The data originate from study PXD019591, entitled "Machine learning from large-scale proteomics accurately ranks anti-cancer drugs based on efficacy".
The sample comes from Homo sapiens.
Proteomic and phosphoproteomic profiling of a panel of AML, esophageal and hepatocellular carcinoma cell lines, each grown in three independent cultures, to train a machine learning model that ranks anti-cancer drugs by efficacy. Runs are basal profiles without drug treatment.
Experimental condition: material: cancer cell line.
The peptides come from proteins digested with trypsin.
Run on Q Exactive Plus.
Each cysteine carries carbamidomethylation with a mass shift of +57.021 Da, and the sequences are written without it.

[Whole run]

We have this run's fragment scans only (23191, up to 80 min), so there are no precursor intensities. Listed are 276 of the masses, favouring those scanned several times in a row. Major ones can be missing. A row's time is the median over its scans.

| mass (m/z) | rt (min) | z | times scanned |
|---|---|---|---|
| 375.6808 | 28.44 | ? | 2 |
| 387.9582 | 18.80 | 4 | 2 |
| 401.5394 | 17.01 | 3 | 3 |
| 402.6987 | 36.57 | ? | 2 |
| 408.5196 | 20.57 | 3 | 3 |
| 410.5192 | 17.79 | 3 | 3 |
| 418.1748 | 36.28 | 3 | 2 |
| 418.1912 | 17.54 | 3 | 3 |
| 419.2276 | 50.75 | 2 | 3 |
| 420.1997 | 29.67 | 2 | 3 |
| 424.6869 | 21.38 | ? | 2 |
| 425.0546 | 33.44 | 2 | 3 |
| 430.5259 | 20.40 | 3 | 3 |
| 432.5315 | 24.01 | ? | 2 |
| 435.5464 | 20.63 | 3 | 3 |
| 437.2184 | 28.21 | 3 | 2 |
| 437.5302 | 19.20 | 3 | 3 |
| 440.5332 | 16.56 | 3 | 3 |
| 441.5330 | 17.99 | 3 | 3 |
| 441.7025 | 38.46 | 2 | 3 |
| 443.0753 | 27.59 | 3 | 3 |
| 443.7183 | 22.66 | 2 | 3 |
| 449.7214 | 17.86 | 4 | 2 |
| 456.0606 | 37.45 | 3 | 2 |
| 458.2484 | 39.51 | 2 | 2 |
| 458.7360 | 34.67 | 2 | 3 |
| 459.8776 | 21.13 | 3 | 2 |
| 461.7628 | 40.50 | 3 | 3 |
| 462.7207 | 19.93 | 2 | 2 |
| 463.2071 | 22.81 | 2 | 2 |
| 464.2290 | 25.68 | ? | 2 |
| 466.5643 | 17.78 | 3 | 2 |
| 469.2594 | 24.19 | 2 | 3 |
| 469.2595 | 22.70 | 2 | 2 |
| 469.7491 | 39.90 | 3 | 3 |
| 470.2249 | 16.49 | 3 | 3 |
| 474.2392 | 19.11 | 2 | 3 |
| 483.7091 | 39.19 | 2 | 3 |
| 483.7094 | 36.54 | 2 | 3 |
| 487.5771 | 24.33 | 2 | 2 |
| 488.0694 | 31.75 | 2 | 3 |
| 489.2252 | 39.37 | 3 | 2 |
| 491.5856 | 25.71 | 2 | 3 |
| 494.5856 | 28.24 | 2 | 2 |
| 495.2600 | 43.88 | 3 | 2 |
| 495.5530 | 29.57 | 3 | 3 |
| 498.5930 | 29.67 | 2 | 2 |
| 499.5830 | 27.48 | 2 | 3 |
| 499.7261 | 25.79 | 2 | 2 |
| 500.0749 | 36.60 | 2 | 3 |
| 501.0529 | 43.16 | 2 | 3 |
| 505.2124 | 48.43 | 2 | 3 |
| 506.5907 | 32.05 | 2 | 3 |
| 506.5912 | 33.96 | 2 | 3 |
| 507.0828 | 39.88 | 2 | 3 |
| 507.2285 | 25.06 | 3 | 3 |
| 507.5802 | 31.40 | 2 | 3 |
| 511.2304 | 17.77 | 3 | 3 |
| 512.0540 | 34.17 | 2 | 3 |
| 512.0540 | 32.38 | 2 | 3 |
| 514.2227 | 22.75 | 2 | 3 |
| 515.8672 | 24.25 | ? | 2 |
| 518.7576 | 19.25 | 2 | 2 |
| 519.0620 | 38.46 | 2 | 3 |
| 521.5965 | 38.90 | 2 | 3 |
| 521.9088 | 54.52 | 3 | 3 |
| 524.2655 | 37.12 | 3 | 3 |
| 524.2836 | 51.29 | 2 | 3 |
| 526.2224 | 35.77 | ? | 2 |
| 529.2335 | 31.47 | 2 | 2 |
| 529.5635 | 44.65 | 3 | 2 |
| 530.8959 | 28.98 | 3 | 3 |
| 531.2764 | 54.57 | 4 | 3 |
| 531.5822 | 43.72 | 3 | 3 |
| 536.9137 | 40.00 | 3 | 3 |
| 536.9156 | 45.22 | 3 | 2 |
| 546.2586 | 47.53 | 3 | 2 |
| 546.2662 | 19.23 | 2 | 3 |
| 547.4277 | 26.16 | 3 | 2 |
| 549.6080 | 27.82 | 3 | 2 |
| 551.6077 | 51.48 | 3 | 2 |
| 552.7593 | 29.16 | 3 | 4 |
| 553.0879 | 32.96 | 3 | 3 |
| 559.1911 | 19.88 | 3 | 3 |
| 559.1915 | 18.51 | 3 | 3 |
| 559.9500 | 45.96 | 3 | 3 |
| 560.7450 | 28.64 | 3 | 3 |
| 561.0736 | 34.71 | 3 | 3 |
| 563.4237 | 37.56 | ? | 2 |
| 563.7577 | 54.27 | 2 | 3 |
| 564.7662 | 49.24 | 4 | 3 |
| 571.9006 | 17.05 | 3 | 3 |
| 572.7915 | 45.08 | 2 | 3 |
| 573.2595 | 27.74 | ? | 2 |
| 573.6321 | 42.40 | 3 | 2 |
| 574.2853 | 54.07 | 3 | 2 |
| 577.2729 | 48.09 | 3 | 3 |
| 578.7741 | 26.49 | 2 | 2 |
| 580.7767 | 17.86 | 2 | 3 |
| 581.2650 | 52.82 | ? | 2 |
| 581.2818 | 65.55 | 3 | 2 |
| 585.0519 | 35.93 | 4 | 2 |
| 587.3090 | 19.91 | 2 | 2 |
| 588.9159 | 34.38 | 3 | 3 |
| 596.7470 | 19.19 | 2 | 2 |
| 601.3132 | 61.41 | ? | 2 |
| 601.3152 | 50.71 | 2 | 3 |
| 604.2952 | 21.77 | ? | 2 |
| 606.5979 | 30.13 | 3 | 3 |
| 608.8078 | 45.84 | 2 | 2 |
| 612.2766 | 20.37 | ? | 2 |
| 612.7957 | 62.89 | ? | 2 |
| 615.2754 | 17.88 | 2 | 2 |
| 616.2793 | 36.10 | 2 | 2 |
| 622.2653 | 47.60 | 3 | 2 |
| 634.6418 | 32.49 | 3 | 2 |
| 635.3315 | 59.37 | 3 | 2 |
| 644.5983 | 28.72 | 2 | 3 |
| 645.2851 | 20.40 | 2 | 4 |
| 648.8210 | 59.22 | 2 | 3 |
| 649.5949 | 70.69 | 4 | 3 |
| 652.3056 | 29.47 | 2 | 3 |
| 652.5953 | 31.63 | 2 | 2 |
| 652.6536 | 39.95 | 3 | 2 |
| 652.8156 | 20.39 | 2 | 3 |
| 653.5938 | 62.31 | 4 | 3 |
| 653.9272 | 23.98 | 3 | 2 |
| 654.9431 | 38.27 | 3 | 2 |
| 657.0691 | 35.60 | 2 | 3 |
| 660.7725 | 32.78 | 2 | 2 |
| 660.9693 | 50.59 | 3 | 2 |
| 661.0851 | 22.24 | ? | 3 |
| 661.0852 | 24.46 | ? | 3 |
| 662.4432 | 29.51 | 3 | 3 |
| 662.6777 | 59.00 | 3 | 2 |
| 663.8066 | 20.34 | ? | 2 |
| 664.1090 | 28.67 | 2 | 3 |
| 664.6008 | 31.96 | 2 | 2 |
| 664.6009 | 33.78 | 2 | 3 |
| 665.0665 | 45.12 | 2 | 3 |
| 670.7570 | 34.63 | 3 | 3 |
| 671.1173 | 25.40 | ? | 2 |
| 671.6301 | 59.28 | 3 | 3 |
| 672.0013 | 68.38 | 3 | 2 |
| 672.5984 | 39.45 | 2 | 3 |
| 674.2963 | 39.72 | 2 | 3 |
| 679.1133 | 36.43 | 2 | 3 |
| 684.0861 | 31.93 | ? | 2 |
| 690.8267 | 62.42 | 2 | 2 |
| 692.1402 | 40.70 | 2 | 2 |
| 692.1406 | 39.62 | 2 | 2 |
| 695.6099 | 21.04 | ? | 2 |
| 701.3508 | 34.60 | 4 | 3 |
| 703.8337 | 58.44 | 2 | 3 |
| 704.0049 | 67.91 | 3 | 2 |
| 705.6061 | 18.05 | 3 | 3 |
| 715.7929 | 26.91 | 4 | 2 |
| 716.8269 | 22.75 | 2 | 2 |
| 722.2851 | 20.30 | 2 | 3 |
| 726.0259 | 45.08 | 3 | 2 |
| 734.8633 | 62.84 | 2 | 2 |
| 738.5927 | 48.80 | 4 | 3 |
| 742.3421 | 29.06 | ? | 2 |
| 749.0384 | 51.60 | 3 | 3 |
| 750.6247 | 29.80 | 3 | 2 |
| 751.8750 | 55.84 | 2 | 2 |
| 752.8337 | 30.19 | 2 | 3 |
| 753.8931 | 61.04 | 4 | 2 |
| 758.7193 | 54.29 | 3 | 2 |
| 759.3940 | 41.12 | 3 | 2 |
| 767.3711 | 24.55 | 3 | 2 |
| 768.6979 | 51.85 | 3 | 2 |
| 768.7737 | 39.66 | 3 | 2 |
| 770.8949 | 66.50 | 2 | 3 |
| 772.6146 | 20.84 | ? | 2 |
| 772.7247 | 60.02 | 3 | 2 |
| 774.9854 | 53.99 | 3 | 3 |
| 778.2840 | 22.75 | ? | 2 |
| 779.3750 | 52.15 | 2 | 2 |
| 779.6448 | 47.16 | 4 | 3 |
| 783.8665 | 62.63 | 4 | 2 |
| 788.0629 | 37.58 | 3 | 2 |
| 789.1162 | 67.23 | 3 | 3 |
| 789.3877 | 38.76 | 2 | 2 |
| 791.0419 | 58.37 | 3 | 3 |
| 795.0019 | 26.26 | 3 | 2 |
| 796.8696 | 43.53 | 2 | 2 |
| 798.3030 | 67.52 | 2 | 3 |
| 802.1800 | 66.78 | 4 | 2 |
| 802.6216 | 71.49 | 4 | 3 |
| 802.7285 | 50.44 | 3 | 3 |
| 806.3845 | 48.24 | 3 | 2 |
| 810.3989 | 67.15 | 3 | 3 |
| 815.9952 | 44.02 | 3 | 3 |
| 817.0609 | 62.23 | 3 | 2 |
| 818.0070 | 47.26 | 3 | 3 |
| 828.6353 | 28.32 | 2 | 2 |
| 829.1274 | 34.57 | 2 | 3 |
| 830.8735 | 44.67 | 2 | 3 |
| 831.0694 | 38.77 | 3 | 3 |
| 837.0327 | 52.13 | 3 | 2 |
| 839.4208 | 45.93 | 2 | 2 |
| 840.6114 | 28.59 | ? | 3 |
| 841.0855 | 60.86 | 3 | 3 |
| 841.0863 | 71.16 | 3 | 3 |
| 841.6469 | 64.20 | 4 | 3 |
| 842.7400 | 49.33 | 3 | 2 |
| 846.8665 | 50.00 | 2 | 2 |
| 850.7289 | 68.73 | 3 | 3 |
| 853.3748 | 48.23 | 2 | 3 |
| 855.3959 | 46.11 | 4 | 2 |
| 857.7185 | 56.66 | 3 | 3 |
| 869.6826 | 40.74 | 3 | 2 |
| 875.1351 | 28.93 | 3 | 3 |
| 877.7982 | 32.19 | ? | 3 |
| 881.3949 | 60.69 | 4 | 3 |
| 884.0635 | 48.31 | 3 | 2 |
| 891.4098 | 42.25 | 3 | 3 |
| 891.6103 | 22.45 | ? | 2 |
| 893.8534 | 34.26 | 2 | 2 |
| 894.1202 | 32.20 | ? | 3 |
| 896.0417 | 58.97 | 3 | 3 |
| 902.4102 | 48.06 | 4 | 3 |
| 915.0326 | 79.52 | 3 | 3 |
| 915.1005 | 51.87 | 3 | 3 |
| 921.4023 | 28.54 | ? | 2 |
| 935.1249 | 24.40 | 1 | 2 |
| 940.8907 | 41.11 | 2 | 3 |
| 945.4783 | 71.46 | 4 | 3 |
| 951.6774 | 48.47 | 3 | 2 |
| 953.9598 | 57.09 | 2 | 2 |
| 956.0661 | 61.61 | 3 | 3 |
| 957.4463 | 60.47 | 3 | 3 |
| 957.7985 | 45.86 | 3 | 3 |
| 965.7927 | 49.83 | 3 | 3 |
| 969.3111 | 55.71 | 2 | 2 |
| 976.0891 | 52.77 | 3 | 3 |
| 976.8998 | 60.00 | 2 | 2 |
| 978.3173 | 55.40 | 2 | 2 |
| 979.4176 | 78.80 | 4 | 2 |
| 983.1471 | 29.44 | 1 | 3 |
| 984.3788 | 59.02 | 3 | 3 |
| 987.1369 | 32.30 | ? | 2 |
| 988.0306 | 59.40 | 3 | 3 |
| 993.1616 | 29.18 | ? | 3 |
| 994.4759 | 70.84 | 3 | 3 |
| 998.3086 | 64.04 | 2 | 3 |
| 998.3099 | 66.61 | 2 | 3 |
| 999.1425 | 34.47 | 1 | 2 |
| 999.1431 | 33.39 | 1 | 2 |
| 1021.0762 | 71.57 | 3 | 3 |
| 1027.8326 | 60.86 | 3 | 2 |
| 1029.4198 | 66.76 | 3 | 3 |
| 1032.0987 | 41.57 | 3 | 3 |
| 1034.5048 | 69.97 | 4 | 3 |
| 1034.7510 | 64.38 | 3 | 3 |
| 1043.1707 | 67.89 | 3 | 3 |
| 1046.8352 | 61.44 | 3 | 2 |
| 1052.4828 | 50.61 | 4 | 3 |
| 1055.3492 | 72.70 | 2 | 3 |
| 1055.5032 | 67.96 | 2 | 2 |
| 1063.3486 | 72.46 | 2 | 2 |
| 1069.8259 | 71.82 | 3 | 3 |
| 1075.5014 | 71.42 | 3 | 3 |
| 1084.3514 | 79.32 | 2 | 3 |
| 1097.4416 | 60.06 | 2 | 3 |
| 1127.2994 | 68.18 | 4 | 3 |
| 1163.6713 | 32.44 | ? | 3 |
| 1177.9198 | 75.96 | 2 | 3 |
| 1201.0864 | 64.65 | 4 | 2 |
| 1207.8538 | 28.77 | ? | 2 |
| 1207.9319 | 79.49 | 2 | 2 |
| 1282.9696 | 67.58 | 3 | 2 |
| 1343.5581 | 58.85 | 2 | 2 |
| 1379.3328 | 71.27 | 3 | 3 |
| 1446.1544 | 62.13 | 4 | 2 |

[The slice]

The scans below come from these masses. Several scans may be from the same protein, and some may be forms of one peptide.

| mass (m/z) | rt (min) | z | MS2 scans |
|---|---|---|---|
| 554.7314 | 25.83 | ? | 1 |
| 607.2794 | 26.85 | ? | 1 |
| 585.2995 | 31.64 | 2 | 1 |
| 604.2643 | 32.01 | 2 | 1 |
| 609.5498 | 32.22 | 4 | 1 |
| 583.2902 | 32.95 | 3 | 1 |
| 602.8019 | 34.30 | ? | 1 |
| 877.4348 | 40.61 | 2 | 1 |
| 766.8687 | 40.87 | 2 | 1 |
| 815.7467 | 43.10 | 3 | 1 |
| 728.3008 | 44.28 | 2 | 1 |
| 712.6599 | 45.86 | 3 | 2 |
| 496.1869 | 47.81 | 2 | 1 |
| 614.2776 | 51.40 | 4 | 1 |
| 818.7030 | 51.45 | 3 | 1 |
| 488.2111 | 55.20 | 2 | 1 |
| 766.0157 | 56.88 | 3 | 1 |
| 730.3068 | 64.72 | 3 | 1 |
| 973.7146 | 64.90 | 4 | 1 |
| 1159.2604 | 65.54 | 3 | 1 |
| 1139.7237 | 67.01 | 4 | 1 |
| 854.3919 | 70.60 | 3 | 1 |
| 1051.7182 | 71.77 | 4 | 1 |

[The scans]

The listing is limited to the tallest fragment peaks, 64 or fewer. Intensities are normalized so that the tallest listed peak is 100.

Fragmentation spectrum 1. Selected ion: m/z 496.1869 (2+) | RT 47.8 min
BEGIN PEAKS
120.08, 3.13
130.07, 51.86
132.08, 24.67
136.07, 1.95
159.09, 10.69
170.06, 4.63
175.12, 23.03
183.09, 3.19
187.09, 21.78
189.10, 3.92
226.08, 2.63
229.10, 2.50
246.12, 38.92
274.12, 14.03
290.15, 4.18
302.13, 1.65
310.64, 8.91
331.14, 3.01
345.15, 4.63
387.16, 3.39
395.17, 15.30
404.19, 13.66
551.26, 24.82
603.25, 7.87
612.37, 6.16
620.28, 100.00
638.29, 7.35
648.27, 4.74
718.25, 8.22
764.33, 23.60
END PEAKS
Fragment ions: immonium F at 120.08; immonium W at 159.09; y1 at 175.12; a2 at 246.12; b2 at 274.12; y2 at 290.15; y5-H3PO4++ at 310.64; y3-NH3 at 387.16; y3 at 404.19; y4 at 551.26; y5-H3PO4 at 620.28; y5 at 718.25
First choice: SWS(+79.97)FNDR [near certain]

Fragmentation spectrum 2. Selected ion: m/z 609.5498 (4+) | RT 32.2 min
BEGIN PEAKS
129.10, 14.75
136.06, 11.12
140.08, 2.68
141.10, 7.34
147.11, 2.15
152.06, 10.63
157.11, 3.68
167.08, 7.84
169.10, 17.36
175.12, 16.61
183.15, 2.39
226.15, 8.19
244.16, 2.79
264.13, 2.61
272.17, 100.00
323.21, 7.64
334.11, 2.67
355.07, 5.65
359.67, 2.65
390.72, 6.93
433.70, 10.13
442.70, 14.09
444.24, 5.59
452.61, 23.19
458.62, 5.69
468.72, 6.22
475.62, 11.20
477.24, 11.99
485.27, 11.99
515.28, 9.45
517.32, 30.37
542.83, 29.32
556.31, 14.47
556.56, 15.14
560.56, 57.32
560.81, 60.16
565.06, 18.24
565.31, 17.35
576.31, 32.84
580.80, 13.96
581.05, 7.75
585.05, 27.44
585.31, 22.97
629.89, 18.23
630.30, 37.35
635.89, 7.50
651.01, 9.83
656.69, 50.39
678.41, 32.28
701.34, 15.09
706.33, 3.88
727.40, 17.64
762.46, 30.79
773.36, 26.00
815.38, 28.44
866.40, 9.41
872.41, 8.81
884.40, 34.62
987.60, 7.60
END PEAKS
Fragment ions: y1 at 175.12; y2 at 272.17; int(PPK) at 323.21; b9-H3PO4++ at 442.70; b4 at 444.24; y12+++ at 485.27; b5 at 515.28; y9-H3PO4++ at 517.32; precursor-H3PO4++++ at 585.05; precursor-H3PO4++++ isotope at 585.31; y11-H3PO4++ at 629.89; b6 at 630.30; y12-H3PO4++ at 678.41; b7 at 701.34; y5 at 706.33; y12++ at 727.40; b8 at 815.38; b9-H3PO4 at 884.40
First choice: RVGMADANS(+79.97)PPKPLSKPRT(+79.97)PR [very likely]; or RVGMADANS(+79.97)PPKPLS(+79.97)KPRTPR [long shot]

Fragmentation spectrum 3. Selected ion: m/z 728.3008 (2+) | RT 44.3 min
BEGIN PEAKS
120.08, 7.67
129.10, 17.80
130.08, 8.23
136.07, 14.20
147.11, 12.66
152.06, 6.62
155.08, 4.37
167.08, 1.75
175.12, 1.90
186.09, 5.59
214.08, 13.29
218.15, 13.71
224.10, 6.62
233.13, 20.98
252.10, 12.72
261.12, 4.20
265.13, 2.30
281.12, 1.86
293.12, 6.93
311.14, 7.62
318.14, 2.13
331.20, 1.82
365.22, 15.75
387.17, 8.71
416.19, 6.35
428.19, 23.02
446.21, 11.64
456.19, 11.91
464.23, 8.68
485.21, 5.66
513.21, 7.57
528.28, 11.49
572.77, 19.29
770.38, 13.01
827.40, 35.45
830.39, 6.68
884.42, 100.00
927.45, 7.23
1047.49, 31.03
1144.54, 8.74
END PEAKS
Fragment ions: immonium F at 120.08; y1-H2O at 129.10; y1-NH3 at 130.08; y1 at 147.11; int(GP) at 155.08; int(GQ) at 186.09; b3-H3PO4 at 214.08; y2 at 218.15; int(PY-CO) at 233.13; int(PY) at 261.12; b4-H3PO4 at 311.14; int(GPY) at 318.14; y3 at 365.22; y4 at 528.28; y11++ at 572.77; y7 at 770.38; y8 at 827.40; y9 at 884.42; y10 at 1047.49; y11 at 1144.54
First choice: SS(+79.97)GPYGGGGQYFAK [likely]; or S(+79.97)SGPYGGGGQYFAK [long shot]

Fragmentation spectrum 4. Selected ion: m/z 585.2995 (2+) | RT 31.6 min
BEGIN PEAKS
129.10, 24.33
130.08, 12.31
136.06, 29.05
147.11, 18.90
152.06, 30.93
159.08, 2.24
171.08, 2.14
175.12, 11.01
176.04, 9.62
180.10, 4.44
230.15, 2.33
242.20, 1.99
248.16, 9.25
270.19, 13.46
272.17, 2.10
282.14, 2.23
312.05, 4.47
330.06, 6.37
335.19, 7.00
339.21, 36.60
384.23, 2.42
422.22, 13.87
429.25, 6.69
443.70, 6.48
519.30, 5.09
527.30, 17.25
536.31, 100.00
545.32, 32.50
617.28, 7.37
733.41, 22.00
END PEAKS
Fragment ions: y1-H2O at 129.10; y1-NH3 at 130.08; y1 at 147.11; y2-H2O at 230.15; a2 at 242.20; y2 at 248.16; b2 at 270.19; y3 at 335.19; b3-H3PO4 at 339.21; y4 at 422.22; precursor-H3PO4++ at 536.31; b5-H2O at 617.28; y7 at 733.41
First choice: RLS(+79.97)PTLSSTK [near certain]

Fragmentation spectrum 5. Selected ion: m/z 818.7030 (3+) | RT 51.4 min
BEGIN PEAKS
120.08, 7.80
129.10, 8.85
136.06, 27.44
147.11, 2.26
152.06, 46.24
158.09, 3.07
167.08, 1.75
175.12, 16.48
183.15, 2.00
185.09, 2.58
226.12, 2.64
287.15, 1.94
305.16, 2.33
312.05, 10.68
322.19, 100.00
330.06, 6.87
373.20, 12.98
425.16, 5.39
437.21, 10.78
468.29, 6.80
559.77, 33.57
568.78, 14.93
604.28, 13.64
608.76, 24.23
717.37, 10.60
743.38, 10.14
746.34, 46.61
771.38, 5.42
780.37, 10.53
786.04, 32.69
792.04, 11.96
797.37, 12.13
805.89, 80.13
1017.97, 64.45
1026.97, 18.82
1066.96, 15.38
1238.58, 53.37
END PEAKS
Fragment ions: immonium F at 120.08; y1-NH3 at 158.09; y1 at 175.12; a2 at 183.15; y2-NH3 at 305.16; y2 at 322.19; int(PPDD) at 425.16; y3 at 437.21; y9-H3PO4++ at 559.77; y9++ at 608.76; b6 at 743.38; y6 at 746.34; b13++ at 771.38; precursor-H3PO4+++ at 786.04; b14-H3PO4++ at 805.89; b18-H3PO4++ at 1017.97; b18++ at 1066.96; b11 at 1238.58
First choice: LPDNFRPPGEDFRS(+79.97)PPDDFR [very likely]

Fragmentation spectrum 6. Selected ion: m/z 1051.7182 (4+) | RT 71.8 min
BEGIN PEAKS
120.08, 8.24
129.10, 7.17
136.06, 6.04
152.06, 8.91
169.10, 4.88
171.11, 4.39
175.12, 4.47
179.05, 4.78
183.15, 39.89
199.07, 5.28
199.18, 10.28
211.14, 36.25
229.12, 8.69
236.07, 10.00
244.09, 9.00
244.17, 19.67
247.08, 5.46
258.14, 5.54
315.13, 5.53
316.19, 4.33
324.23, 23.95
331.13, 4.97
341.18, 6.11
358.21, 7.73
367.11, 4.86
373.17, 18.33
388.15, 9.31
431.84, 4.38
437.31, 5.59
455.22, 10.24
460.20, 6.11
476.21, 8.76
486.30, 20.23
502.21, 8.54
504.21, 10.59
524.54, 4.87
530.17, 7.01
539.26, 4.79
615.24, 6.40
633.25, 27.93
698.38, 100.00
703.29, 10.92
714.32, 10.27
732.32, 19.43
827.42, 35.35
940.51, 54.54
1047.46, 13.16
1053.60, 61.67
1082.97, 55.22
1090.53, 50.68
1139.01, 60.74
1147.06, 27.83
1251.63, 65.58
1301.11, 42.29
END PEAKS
Fragment ions: y1-H2O at 129.10; int(AP) at 169.10; int(PI-CO) at 183.15; int(PI) at 211.14; int(VE) at 229.12; int(QD) at 244.09; y2 at 244.17; b2 at 247.08; int(TGV) at 258.14; int(PII) at 324.23; int(SQD) at 331.13; y3-NH3 at 341.18; y3 at 358.21; int(DTGV) at 373.17; int(GSQD) at 388.15; int(PIIL) at 437.31; int(PDKN) at 455.22; a5 at 476.21; y4 at 486.30; b5 at 504.21; b6-H2O at 615.24; b6 at 633.25; y6 at 698.38; b7-H2O at 714.32; b7 at 732.32; y7 at 827.42; y8 at 940.51; b10 at 1047.46; y9 at 1053.60; y18-H3PO4++ at 1082.97; y22-H3PO4++ at 1301.11
First choice: MDTGVEVSDIGSQDAPIILS(+79.97)DS(+79.97)EEEEMIILEPDKNPK [very likely]

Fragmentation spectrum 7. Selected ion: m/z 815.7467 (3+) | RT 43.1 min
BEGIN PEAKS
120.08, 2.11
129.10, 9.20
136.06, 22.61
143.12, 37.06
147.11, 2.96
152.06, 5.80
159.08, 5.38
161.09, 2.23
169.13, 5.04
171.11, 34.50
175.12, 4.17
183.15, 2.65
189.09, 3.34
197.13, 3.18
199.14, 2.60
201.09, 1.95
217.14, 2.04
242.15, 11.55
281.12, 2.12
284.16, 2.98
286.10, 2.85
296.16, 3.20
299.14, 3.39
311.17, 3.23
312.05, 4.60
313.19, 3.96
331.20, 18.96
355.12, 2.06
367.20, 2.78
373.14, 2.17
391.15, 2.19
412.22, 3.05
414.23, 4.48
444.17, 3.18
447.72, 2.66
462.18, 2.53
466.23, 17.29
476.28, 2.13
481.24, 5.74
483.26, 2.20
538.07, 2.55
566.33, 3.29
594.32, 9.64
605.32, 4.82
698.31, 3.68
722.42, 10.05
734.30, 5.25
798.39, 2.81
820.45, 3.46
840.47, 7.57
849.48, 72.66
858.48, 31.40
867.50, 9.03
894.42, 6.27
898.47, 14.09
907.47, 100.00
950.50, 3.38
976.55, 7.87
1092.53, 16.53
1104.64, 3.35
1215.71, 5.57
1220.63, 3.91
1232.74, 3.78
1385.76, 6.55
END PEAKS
Fragment ions: y1-H2O at 129.10; a2 at 143.12; y1 at 147.11; int(AS) at 159.08; int(ST-CO) at 161.09; int(PV-CO) at 169.13; b2 at 171.11; int(ST) at 189.09; int(PV) at 197.13; int(VV) at 199.14; b3 at 242.15; int(PPT) at 296.16; b4-H2O at 311.17; y3-H2O at 313.19; y3 at 331.20; int(PPTA) at 367.20; int(STSD) at 391.15; b5-H2O at 412.22; y4-H3PO4 at 414.23; y8++ at 447.72; int(PPTAN) at 481.24; int(PPTANI) at 594.32; y6 at 698.31; y17-H3PO4++ at 858.48; y8 at 894.42; y17-H2O++ at 898.47; y17++ at 907.47; y10 at 1092.53; y11 at 1220.63
First choice: GIASTSDPPTANIKPTPVVST(+79.97)PSK [likely]; or GIASTSDPPTANIKPTPVVS(+79.97)TPSK [long shot]

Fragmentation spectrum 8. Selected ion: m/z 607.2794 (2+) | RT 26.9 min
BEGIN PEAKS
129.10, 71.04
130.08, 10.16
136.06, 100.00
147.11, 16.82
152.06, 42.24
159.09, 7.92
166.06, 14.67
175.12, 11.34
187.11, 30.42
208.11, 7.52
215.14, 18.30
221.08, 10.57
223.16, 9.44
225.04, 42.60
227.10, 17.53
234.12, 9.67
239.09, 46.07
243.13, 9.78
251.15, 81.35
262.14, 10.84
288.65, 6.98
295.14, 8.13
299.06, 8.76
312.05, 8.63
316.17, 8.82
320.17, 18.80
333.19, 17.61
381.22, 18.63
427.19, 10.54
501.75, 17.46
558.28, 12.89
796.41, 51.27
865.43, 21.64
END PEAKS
Fragment ions: y1-H2O at 129.10; y1 at 147.11; immonium W at 159.09; a2 at 223.16; b2 at 251.15; y2-NH3 at 316.17; b3-H3PO4 at 320.17; y2 at 333.19; y8-H3PO4++ at 501.75; precursor-H3PO4++ at 558.28; y6 at 796.41; y7-H3PO4 at 865.43
First choice: LHS(+79.97)PQTHWK [near certain]

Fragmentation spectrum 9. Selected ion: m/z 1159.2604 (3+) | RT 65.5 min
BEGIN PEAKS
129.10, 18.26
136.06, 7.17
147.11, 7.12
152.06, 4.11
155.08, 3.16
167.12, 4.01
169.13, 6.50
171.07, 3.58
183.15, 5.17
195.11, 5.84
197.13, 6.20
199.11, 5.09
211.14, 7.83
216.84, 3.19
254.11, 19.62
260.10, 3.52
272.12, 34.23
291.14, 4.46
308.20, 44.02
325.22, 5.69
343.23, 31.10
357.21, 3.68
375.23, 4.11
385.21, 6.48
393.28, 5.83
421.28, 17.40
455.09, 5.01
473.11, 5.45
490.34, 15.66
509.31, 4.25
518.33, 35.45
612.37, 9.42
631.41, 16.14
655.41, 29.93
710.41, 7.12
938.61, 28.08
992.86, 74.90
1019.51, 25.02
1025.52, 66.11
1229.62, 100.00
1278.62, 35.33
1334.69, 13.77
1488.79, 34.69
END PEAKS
Fragment ions: y1-H2O at 129.10; y1 at 147.11; b2-H2O at 171.07; b3-H2O at 272.12; int(LPP) at 308.20; y3-H2O at 325.22; y3 at 343.23; b4-H2O at 385.21; int(LPPL) at 421.28; int(PSKPV) at 509.31; int(PPLPL) at 518.33; y11++ at 612.37; int(PLPPLL) at 631.41; y6 at 655.41; b7 at 710.41; y23-H3PO4++ at 1229.62; y23++ at 1278.62; y25-H3PO4++ at 1334.69
First choice: TSTLPPLPLPPLLPGDDDMDS(+79.97)PKETLPSKPVK [toss-up]

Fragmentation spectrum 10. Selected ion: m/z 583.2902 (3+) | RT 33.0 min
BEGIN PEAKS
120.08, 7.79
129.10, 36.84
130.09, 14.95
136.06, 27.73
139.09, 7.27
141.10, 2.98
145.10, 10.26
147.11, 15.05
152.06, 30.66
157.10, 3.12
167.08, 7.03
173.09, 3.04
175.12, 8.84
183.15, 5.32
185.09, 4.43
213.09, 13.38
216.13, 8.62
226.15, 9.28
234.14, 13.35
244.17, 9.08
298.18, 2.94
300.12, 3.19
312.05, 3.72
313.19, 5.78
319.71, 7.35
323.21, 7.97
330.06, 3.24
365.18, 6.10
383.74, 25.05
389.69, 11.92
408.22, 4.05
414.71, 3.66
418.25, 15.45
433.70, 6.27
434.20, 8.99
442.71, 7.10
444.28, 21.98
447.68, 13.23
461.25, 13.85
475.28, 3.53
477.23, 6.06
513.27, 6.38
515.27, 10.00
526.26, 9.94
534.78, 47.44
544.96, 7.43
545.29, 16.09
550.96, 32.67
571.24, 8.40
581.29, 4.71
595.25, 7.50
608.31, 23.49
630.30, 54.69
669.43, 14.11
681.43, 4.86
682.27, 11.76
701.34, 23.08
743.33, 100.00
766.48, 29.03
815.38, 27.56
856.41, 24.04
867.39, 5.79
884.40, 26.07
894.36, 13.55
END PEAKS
Against scan 2, the neutral mass is about 687.32 Da lighter. Recurring here: that scan's b5, b6, b7 and b8. Moved by the same mass, divided by the ion's charge: scan 2's y12++ to 383.74 (y7++ here).
Fragment ions: b2-NH3++ at 120.08; y1-H2O at 129.10; y1-NH3 at 130.09; y1 at 147.11; y2-H2O at 216.13; y2 at 234.14; int(PLS) at 298.18; int(PPK) at 323.21; y7++ at 383.74; y8-H3PO4++ at 418.25; b9-H3PO4++ at 442.71; y4 at 444.28; y9-H3PO4++ at 475.28; b5 at 515.27; b6 at 630.30; y6 at 669.43; b7 at 701.34; y7 at 766.48; b8 at 815.38; b9-H3PO4 at 884.40
First choice: RVGMADANS(+79.97)PPKPLSK [near certain]

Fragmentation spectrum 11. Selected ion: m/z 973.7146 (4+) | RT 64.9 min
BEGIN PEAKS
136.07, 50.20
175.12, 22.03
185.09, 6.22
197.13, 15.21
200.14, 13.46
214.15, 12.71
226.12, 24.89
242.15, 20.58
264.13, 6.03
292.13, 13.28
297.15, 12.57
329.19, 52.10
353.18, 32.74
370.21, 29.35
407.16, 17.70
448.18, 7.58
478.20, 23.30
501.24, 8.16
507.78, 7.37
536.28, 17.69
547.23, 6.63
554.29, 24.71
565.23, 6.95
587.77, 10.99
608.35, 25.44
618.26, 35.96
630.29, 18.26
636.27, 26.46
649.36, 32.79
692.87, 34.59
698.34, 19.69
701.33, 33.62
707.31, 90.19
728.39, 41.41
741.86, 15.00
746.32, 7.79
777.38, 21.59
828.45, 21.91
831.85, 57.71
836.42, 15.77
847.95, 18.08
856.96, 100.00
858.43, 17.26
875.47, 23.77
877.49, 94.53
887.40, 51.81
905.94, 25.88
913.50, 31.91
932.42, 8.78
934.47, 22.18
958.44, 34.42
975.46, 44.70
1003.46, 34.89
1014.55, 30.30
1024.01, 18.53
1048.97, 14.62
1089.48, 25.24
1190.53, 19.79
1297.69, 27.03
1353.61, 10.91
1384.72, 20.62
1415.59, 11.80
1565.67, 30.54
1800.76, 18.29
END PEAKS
Fragment ions: immonium Y at 136.07; y1 at 175.12; int(PS) at 185.09; a2 at 214.15; int(QP) at 226.12; b2 at 242.15; int(YQ-CO) at 264.13; int(YQ) at 292.13; y3 at 329.19; b3-NH3 at 353.18; b3 at 370.21; y10-H3PO4++ at 507.78; b5-H2O at 536.28; b5 at 554.29; y6-H3PO4 at 608.35; y13-H3PO4++ at 649.36; y14-H3PO4++ at 692.87; y13++ at 698.34; y15-H3PO4++ at 728.39; y14++ at 741.86; int(PPWSYD) at 746.32; y15++ at 777.38; y17-H3PO4++ at 828.45; y18-H3PO4++ at 856.96; y9-H3PO4 at 877.49; y18++ at 905.94; y19-H3PO4++ at 913.50; b8 at 934.47; y9-NH3 at 958.44; y9 at 975.46; y10-H3PO4 at 1014.55; y13-H3PO4 at 1297.69; y14-H3PO4 at 1384.72
First choice: QIQPSPPWSYDQSYQYLGSIASPSVHPATPIS(+79.97)PGR [likely]; or QIQPSPPWSYDQSYQYLGSIASPSVHPAT(+79.97)PISPGR [long shot]

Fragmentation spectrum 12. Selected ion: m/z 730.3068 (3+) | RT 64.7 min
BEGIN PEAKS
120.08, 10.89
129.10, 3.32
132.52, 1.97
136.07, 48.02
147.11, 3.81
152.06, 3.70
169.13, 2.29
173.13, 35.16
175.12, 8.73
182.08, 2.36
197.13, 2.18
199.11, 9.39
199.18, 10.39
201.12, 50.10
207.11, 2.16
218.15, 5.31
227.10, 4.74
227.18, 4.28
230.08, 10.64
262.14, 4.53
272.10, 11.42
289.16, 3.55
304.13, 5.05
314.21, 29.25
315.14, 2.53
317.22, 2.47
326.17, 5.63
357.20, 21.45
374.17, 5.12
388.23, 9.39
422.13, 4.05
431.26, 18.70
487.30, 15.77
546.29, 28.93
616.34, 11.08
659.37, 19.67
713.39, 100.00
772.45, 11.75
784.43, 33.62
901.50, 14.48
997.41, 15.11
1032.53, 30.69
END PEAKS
Fragment ions: immonium F at 120.08; immonium Y at 136.07; int(TV-CO) at 173.13; y1 at 175.12; int(PE-CO) at 199.11; int(TV) at 201.12; a2 at 207.11; int(PE) at 227.10; y2 at 289.16; b3-H3PO4 at 304.13; y6++ at 357.20; y3 at 388.23; y4 at 487.30; y5 at 616.34; y6 at 713.39; y7 at 784.43; b9-H3PO4 at 997.41
First choice: AYS(+79.97)FCGTVEYM(+15.99)APEVVNR [toss-up]; or AYSFCGT(+79.97)VEYM(+15.99)APEVVNR [toss-up]; or AYSFCGTVEY(+79.97)M(+15.99)APEVVNR [long shot]

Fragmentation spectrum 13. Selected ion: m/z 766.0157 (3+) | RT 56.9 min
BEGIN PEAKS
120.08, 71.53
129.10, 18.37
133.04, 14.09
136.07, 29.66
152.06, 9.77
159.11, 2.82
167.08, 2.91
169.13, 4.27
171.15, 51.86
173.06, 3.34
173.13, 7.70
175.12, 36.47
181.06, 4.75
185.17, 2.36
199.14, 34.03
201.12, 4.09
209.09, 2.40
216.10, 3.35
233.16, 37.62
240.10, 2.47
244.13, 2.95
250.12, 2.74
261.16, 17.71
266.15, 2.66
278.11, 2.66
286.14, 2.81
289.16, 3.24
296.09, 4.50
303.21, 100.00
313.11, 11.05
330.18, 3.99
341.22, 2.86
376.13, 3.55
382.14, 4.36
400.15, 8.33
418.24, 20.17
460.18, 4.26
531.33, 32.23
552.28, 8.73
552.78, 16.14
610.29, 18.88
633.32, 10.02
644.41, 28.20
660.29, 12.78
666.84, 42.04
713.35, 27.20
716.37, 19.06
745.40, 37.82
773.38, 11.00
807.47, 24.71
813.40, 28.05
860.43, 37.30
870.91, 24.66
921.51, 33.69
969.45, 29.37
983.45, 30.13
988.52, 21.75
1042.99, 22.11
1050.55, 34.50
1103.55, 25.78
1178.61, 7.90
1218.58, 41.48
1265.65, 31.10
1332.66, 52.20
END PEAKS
Fragment ions: immonium F at 120.08; immonium C(cam) at 133.04; int(SL-CO) at 173.13; y1 at 175.12; int(SL) at 201.12; int(SQ) at 216.10; a2 at 233.16; int(DK) at 244.13; int(NY-CO) at 250.12; b2 at 261.16; int(NY) at 278.11; y2 at 303.21; b3-H3PO4 at 330.18; int(CSQ) at 376.13; y3 at 418.24; y4 at 531.33; y10++ at 633.32; y5 at 644.41; b6-H3PO4 at 660.29; y11++ at 713.35; b7-H3PO4 at 773.38; y6 at 807.47; y13++ at 813.40; y14++ at 870.91; y7 at 921.51; y16-H3PO4++ at 969.45; y17-H3PO4++ at 1042.99; y8 at 1050.55; y9 at 1178.61; y10 at 1265.65
First choice: IFS(+79.97)QDSLCSQENYIIDKR [near certain]

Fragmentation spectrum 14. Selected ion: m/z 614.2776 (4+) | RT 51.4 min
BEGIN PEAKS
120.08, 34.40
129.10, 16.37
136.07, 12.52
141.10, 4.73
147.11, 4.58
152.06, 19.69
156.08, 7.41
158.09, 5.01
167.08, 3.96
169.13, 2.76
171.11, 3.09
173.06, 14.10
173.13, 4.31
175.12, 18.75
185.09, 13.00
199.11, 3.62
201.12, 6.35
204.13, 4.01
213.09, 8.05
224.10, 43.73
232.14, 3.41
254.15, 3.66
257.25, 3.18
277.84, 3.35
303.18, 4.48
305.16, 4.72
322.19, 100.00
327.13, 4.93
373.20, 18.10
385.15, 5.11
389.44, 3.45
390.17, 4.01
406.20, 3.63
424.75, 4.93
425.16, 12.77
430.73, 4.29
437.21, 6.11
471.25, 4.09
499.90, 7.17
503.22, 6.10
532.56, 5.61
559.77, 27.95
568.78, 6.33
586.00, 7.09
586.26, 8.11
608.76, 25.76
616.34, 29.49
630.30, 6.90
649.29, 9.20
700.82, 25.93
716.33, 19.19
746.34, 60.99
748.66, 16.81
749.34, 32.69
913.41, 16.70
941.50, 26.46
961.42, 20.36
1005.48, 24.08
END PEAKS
The same neutral mass as scan 5, at another charge and at about the same time. Recurring here: that scan's y1, y2, y3, y6 and y9++.
Fragment ions: immonium F at 120.08; y1-NH3 at 158.09; y1 at 175.12; y2-NH3 at 305.16; y2 at 322.19; int(PDN) at 327.13; int(PPDD) at 425.16; y3 at 437.21; y9-H3PO4++ at 559.77; y19++++ at 586.00; y9++ at 608.76; int(PDNFR) at 630.30; y5 at 649.29; y6 at 746.34
First choice: LPDNFRPPGEDFRS(+79.97)PPDDFR [very likely]

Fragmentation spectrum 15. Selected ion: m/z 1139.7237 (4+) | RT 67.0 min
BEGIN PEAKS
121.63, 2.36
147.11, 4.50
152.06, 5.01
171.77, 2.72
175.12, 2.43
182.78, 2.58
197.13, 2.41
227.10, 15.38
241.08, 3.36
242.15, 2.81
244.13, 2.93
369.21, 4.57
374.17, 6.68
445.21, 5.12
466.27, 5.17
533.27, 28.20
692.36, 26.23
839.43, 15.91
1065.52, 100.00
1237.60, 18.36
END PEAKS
Fragment ions: y1 at 147.11; int(PE) at 227.10; int(IQ) at 242.15; int(PEF) at 374.17; int(APEF) at 445.21; y4 at 466.27; y9++ at 533.27; y6 at 692.36; y7 at 839.43; y9 at 1065.52; y11 at 1237.60
First choice: DDPPTHS(+79.97)QPDSDDEAEEIQWSDDENTATLTAPEFPEFATK [long shot]; or DDPPTHSQPDS(+79.97)DDEAEEIQWSDDENTATLTAPEFPEFATK [long shot]; or DDPPTHSQPDSDDEAEEIQWS(+79.97)DDENTATLTAPEFPEFATK [long shot]; or DDPPT(+79.97)HSQPDSDDEAEEIQWSDDENTATLTAPEFPEFATK [long shot]

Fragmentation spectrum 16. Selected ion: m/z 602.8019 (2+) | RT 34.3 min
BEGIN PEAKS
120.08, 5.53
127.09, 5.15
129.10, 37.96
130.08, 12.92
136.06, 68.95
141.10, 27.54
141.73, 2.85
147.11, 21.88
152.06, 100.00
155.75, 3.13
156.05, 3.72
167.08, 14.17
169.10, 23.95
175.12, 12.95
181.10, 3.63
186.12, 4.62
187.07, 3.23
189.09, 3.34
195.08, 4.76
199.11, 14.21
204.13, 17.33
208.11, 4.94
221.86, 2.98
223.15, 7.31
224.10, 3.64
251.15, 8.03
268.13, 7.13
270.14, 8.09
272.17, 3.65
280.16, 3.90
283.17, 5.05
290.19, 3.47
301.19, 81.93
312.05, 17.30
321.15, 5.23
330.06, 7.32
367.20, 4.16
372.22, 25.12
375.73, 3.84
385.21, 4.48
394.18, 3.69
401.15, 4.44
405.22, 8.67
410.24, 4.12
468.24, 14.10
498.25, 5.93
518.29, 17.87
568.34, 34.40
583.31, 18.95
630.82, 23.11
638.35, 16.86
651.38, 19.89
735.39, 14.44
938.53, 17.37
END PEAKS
Fragment ions: y1-H2O at 129.10; y1-NH3 at 130.08; a2 at 141.10; y1 at 147.11; b2 at 169.10; int(PT-H2O) at 181.10; y2-H2O at 186.12; int(TS) at 189.09; int(PT) at 199.11; y2 at 204.13; b3 at 270.14; y3-H2O at 283.17; y3 at 301.19; y4 at 372.22; y8-H3PO4++ at 375.73; y11-H3PO4++ at 518.29; y6 at 568.34; y7-H3PO4 at 651.38; y10-H3PO4 at 938.53
First choice: APTSVT(+79.97)PVAPGK [very likely]

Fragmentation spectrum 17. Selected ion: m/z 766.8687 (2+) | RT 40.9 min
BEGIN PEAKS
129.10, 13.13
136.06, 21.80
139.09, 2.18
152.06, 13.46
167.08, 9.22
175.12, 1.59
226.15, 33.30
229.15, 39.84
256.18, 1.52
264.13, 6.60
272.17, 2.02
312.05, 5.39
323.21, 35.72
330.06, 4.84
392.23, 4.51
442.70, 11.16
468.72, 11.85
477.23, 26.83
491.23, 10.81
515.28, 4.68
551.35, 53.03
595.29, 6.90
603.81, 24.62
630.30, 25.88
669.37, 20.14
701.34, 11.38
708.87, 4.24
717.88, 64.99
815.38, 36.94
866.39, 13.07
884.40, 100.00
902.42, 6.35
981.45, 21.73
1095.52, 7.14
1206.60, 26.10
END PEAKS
Compared with scan 10, this peptide measures about 215.13 Da lighter. Shared peaks include scan 10's b5, b6, b7 and b8. Moved by the same mass: scan 10's y4 to 229.15 (y2 here), y7 to 551.35 (y5 here).
Fragment ions: int(PK) at 226.15; y2 at 229.15; b2 at 256.18; int(PPK) at 323.21; b9-H3PO4++ at 442.70; b10-H3PO4++ at 491.23; b5 at 515.28; y5 at 551.35; b12-H3PO4++ at 603.81; b6 at 630.30; b7 at 701.34; precursor-H3PO4++ at 717.88; b8 at 815.38; b9-H3PO4 at 884.40; b10-H3PO4 at 981.45; b12-H3PO4 at 1206.60
First choice: RVGMADANS(+79.97)PPKPL [near certain]

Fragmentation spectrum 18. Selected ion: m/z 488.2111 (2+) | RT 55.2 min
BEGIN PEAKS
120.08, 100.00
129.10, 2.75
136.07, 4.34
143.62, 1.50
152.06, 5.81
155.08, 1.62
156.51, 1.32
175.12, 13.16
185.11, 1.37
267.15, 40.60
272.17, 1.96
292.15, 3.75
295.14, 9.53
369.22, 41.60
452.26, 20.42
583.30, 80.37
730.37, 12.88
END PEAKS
Fragment ions: immonium F at 120.08; y1 at 175.12; a2 at 267.15; y2 at 272.17; y5-H3PO4++ at 292.15; b2 at 295.14; y3 at 369.22; y4-H3PO4 at 452.26; y5-H3PO4 at 583.30; y6-H3PO4 at 730.37
First choice: FFMT(+79.97)PPR [near certain]

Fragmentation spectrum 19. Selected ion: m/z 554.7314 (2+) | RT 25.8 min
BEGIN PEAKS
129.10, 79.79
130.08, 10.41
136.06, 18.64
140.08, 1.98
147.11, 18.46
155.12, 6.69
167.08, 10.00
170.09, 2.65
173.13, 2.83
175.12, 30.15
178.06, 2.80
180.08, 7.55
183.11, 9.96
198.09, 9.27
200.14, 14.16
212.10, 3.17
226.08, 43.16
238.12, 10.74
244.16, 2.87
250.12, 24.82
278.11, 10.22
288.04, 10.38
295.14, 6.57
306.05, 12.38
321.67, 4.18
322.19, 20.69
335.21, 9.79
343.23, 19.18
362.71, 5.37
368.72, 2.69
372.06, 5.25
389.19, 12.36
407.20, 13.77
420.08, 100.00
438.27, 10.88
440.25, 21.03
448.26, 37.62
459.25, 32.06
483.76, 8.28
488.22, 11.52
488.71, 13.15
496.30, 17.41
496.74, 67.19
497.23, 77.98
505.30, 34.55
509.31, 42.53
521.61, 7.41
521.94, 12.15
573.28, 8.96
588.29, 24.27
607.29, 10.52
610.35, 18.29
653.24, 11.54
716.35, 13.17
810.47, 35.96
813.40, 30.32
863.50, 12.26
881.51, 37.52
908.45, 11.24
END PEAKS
Fragment ions: y1 at 175.12; b2-H3PO4 at 198.09; b3-H3PO4 at 295.14; y2 at 322.19; y6++ at 407.20; y3 at 459.25; y4 at 588.29; y5 at 716.35; y6 at 813.40
First choice: QS(+79.97)PQEHFR [near certain]

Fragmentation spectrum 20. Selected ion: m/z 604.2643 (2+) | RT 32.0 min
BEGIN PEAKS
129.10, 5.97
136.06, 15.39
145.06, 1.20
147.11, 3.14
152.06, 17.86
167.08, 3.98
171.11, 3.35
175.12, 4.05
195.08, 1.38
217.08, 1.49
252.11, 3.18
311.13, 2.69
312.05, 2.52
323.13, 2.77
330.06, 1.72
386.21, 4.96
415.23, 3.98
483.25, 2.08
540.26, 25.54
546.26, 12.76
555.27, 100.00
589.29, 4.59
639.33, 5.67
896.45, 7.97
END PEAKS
Fragment ions: none made
First choice: no peptide assigned

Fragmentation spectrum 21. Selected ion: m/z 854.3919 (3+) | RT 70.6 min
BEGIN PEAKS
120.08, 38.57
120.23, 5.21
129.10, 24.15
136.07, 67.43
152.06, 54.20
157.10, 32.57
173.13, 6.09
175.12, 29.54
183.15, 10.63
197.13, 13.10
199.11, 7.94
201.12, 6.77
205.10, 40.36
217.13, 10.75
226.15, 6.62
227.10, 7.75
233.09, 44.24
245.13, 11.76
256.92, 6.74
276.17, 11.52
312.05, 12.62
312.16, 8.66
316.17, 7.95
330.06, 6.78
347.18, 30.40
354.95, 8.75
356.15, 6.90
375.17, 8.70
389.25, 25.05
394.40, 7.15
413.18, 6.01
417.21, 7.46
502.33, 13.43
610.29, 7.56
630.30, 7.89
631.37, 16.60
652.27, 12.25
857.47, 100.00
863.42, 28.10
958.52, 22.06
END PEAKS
Fragment ions: immonium F at 120.08; y1 at 175.12; int(TP) at 199.11; a2 at 205.10; int(PF-CO) at 217.13; int(PE) at 227.10; b2 at 233.09; int(PF) at 245.13; y2 at 276.17; int(MLA) at 316.17; y3 at 389.25; b4 at 417.21; y4 at 502.33; y5 at 631.37; y7 at 857.47; y16-H3PO4++ at 863.42; y8 at 958.52
First choice: TMLAGYTPFANGPS(+79.97)DTPEEILTR [likely]; or TMLAGYT(+79.97)PFANGPSDTPEEILTR [long shot]; or TMLAGYTPFANGPSDT(+79.97)PEEILTR [long shot]

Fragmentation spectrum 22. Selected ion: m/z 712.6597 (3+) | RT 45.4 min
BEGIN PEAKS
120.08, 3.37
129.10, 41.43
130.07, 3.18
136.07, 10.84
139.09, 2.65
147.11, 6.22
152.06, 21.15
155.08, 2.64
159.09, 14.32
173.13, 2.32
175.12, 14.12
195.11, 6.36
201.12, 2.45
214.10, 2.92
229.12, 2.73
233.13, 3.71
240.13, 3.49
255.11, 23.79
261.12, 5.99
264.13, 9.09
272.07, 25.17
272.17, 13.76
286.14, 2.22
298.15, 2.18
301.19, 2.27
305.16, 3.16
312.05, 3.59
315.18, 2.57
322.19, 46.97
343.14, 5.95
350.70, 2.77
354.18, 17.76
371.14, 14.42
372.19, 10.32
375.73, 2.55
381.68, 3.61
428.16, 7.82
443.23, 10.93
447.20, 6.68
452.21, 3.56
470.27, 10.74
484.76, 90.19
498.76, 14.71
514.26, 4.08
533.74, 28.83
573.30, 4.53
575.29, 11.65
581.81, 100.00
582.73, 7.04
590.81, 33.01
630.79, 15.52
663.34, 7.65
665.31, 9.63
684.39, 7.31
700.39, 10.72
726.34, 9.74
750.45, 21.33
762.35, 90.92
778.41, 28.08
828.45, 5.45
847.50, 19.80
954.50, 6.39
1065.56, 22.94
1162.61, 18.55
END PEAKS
Fragment ions: immonium F at 120.08; int(PG) at 155.08; y1 at 175.12; int(PP) at 195.11; y2-NH3 at 305.16; y2 at 322.19; y5++ at 350.70; y9-H3PO4++ at 484.76; y9++ at 533.74; y11-H3PO4++ at 581.81; y11++ at 630.79; b7-H3PO4 at 665.31; y5 at 700.39; b8-H3PO4 at 778.41; y7 at 828.45; y10-H3PO4 at 1065.56; y11-H3PO4 at 1162.61
First choice: T(+79.97)PKDSPGIPPS(+79.97)AGAHQLFR [toss-up]; or TPKDS(+79.97)PGIPPS(+79.97)AGAHQLFR [long shot]

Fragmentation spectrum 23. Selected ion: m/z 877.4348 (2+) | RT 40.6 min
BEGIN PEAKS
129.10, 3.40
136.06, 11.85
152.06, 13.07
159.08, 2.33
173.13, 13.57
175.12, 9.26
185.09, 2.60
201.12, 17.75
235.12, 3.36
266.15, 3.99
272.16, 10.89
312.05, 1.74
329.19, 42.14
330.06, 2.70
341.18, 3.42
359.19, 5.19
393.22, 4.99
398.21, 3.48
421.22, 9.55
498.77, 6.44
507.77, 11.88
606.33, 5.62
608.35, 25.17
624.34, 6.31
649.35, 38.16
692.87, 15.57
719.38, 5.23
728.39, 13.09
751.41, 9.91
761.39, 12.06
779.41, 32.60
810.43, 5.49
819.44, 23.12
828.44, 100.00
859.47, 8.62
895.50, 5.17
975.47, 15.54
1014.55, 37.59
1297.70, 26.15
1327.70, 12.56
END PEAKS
Fragment ions: int(AS) at 159.08; a2 at 173.13; y1 at 175.12; int(SP) at 185.09; b2 at 201.12; int(HP) at 235.12; b3 at 272.16; y3 at 329.19; b4-H2O at 341.18; b4 at 359.19; y4-H3PO4 at 398.21; int(PSVH) at 421.22; y10-H3PO4++ at 507.77; y6-H3PO4 at 608.35; b7-H2O at 624.34; y13-H3PO4++ at 649.35; y14-H3PO4++ at 692.87; y15-H3PO4++ at 728.39; a8 at 751.41; b8-H2O at 761.39; b8 at 779.41; precursor-H3PO4++ at 828.44; y9 at 975.47; y10-H3PO4 at 1014.55; y13-H3PO4 at 1297.70; b14-H3PO4 at 1327.70
First choice: SIASPSVHPATPIS(+79.97)PGR [near certain]

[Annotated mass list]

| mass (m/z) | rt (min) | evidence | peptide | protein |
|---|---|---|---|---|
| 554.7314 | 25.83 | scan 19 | QS(+79.97)PQEHFR | RBM12B |
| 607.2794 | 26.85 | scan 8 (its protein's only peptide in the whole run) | LHS(+79.97)PQTHWK | ANKZF1 (rests on one peptide) |
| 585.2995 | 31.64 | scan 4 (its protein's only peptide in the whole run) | RLS(+79.97)PTLSSTK | MCPH1 (rests on one peptide) |
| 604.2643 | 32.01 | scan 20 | unknown | - |
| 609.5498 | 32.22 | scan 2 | RVGMADANS(+79.97)PPKPLSKPRT(+79.97)PR (site uncertain) | DNMT1 |
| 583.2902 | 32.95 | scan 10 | RVGMADANS(+79.97)PPKPLSK | DNMT1 |
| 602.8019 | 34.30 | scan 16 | APTSVT(+79.97)PVAPGK | DCP1B |
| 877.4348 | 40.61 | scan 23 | SIASPSVHPATPIS(+79.97)PGR | RUNX1 |
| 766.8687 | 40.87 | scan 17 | RVGMADANS(+79.97)PPKPL | DNMT1 |
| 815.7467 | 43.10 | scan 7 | GIASTSDPPTANIKPTPVVST(+79.97)PSK (site uncertain) | TPR |
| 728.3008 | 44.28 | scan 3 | SS(+79.97)GPYGGGGQYFAK (site uncertain) | HNRNPA1 (or a close relative) |
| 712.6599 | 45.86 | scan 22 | T(+79.97)PKDSPGIPPS(+79.97)AGAHQLFR (site uncertain) | RPS6KA1 |
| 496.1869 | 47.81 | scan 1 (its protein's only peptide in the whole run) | SWS(+79.97)FNDR | KCNQ5 (or a close relative) (rests on one peptide) |
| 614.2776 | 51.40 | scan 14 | LPDNFRPPGEDFRS(+79.97)PPDDFR | RBM12B |
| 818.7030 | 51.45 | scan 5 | LPDNFRPPGEDFRS(+79.97)PPDDFR | RBM12B |
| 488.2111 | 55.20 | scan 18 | FFMT(+79.97)PPR | LIN9 |
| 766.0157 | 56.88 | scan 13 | IFS(+79.97)QDSLCSQENYIIDKR | R3HDM1 |
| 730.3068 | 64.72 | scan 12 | AYS(+79.97)FCGTVEYM(+15.99)APEVVNR (site uncertain) | RPS6KA1 (or a close relative) |
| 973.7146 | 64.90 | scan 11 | QIQPSPPWSYDQSYQYLGSIASPSVHPATPIS(+79.97)PGR (site uncertain) | RUNX1 |
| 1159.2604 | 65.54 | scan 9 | TSTLPPLPLPPLLPGDDDMDS(+79.97)PKETLPSKPVK (uncertain) | CDK12, if the peptide is right |
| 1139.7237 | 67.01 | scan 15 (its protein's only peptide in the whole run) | DDPPTHS(+79.97)QPDSDDEAEEIQWSDDENTATLTAPEFPEFATK (only a guess) | CDC123, if the peptide is right (rests on one peptide) |
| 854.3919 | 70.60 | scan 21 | TMLAGYTPFANGPS(+79.97)DTPEEILTR (site uncertain) | RPS6KA1 |
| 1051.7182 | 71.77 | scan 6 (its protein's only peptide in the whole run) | MDTGVEVSDIGSQDAPIILS(+79.97)DS(+79.97)EEEEMIILEPDKNPK | EXOSC9 (rests on one peptide) |

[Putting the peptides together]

- Scans 2, 10 and 17: 3 peptides of DNA (cytosine-5)-methyltransferase 1 (DNMT1, P26358). These scans cover residues 119-139 of its 1616 residues.
- Scans 5, 14 and 19: 2 peptides of RNA-binding protein 12B (RBM12B, Q8IXT5). These scans cover residues 717-724 and 861-880 of its 1001 residues.
- Scans 11 and 23: 2 peptides of Runt-related transcription factor 1 (RUNX1, Q01196). These scans cover residues 245-279 of its 453 residues.
- Scans 12, 21 and 22: 3 peptides of Ribosomal protein S6 kinase alpha-1 (RPS6KA1, Q15418). These scans cover residues 219-236, 359-377 and 606-628 of its 735 residues. 1 of the peptides could also come from a close relative.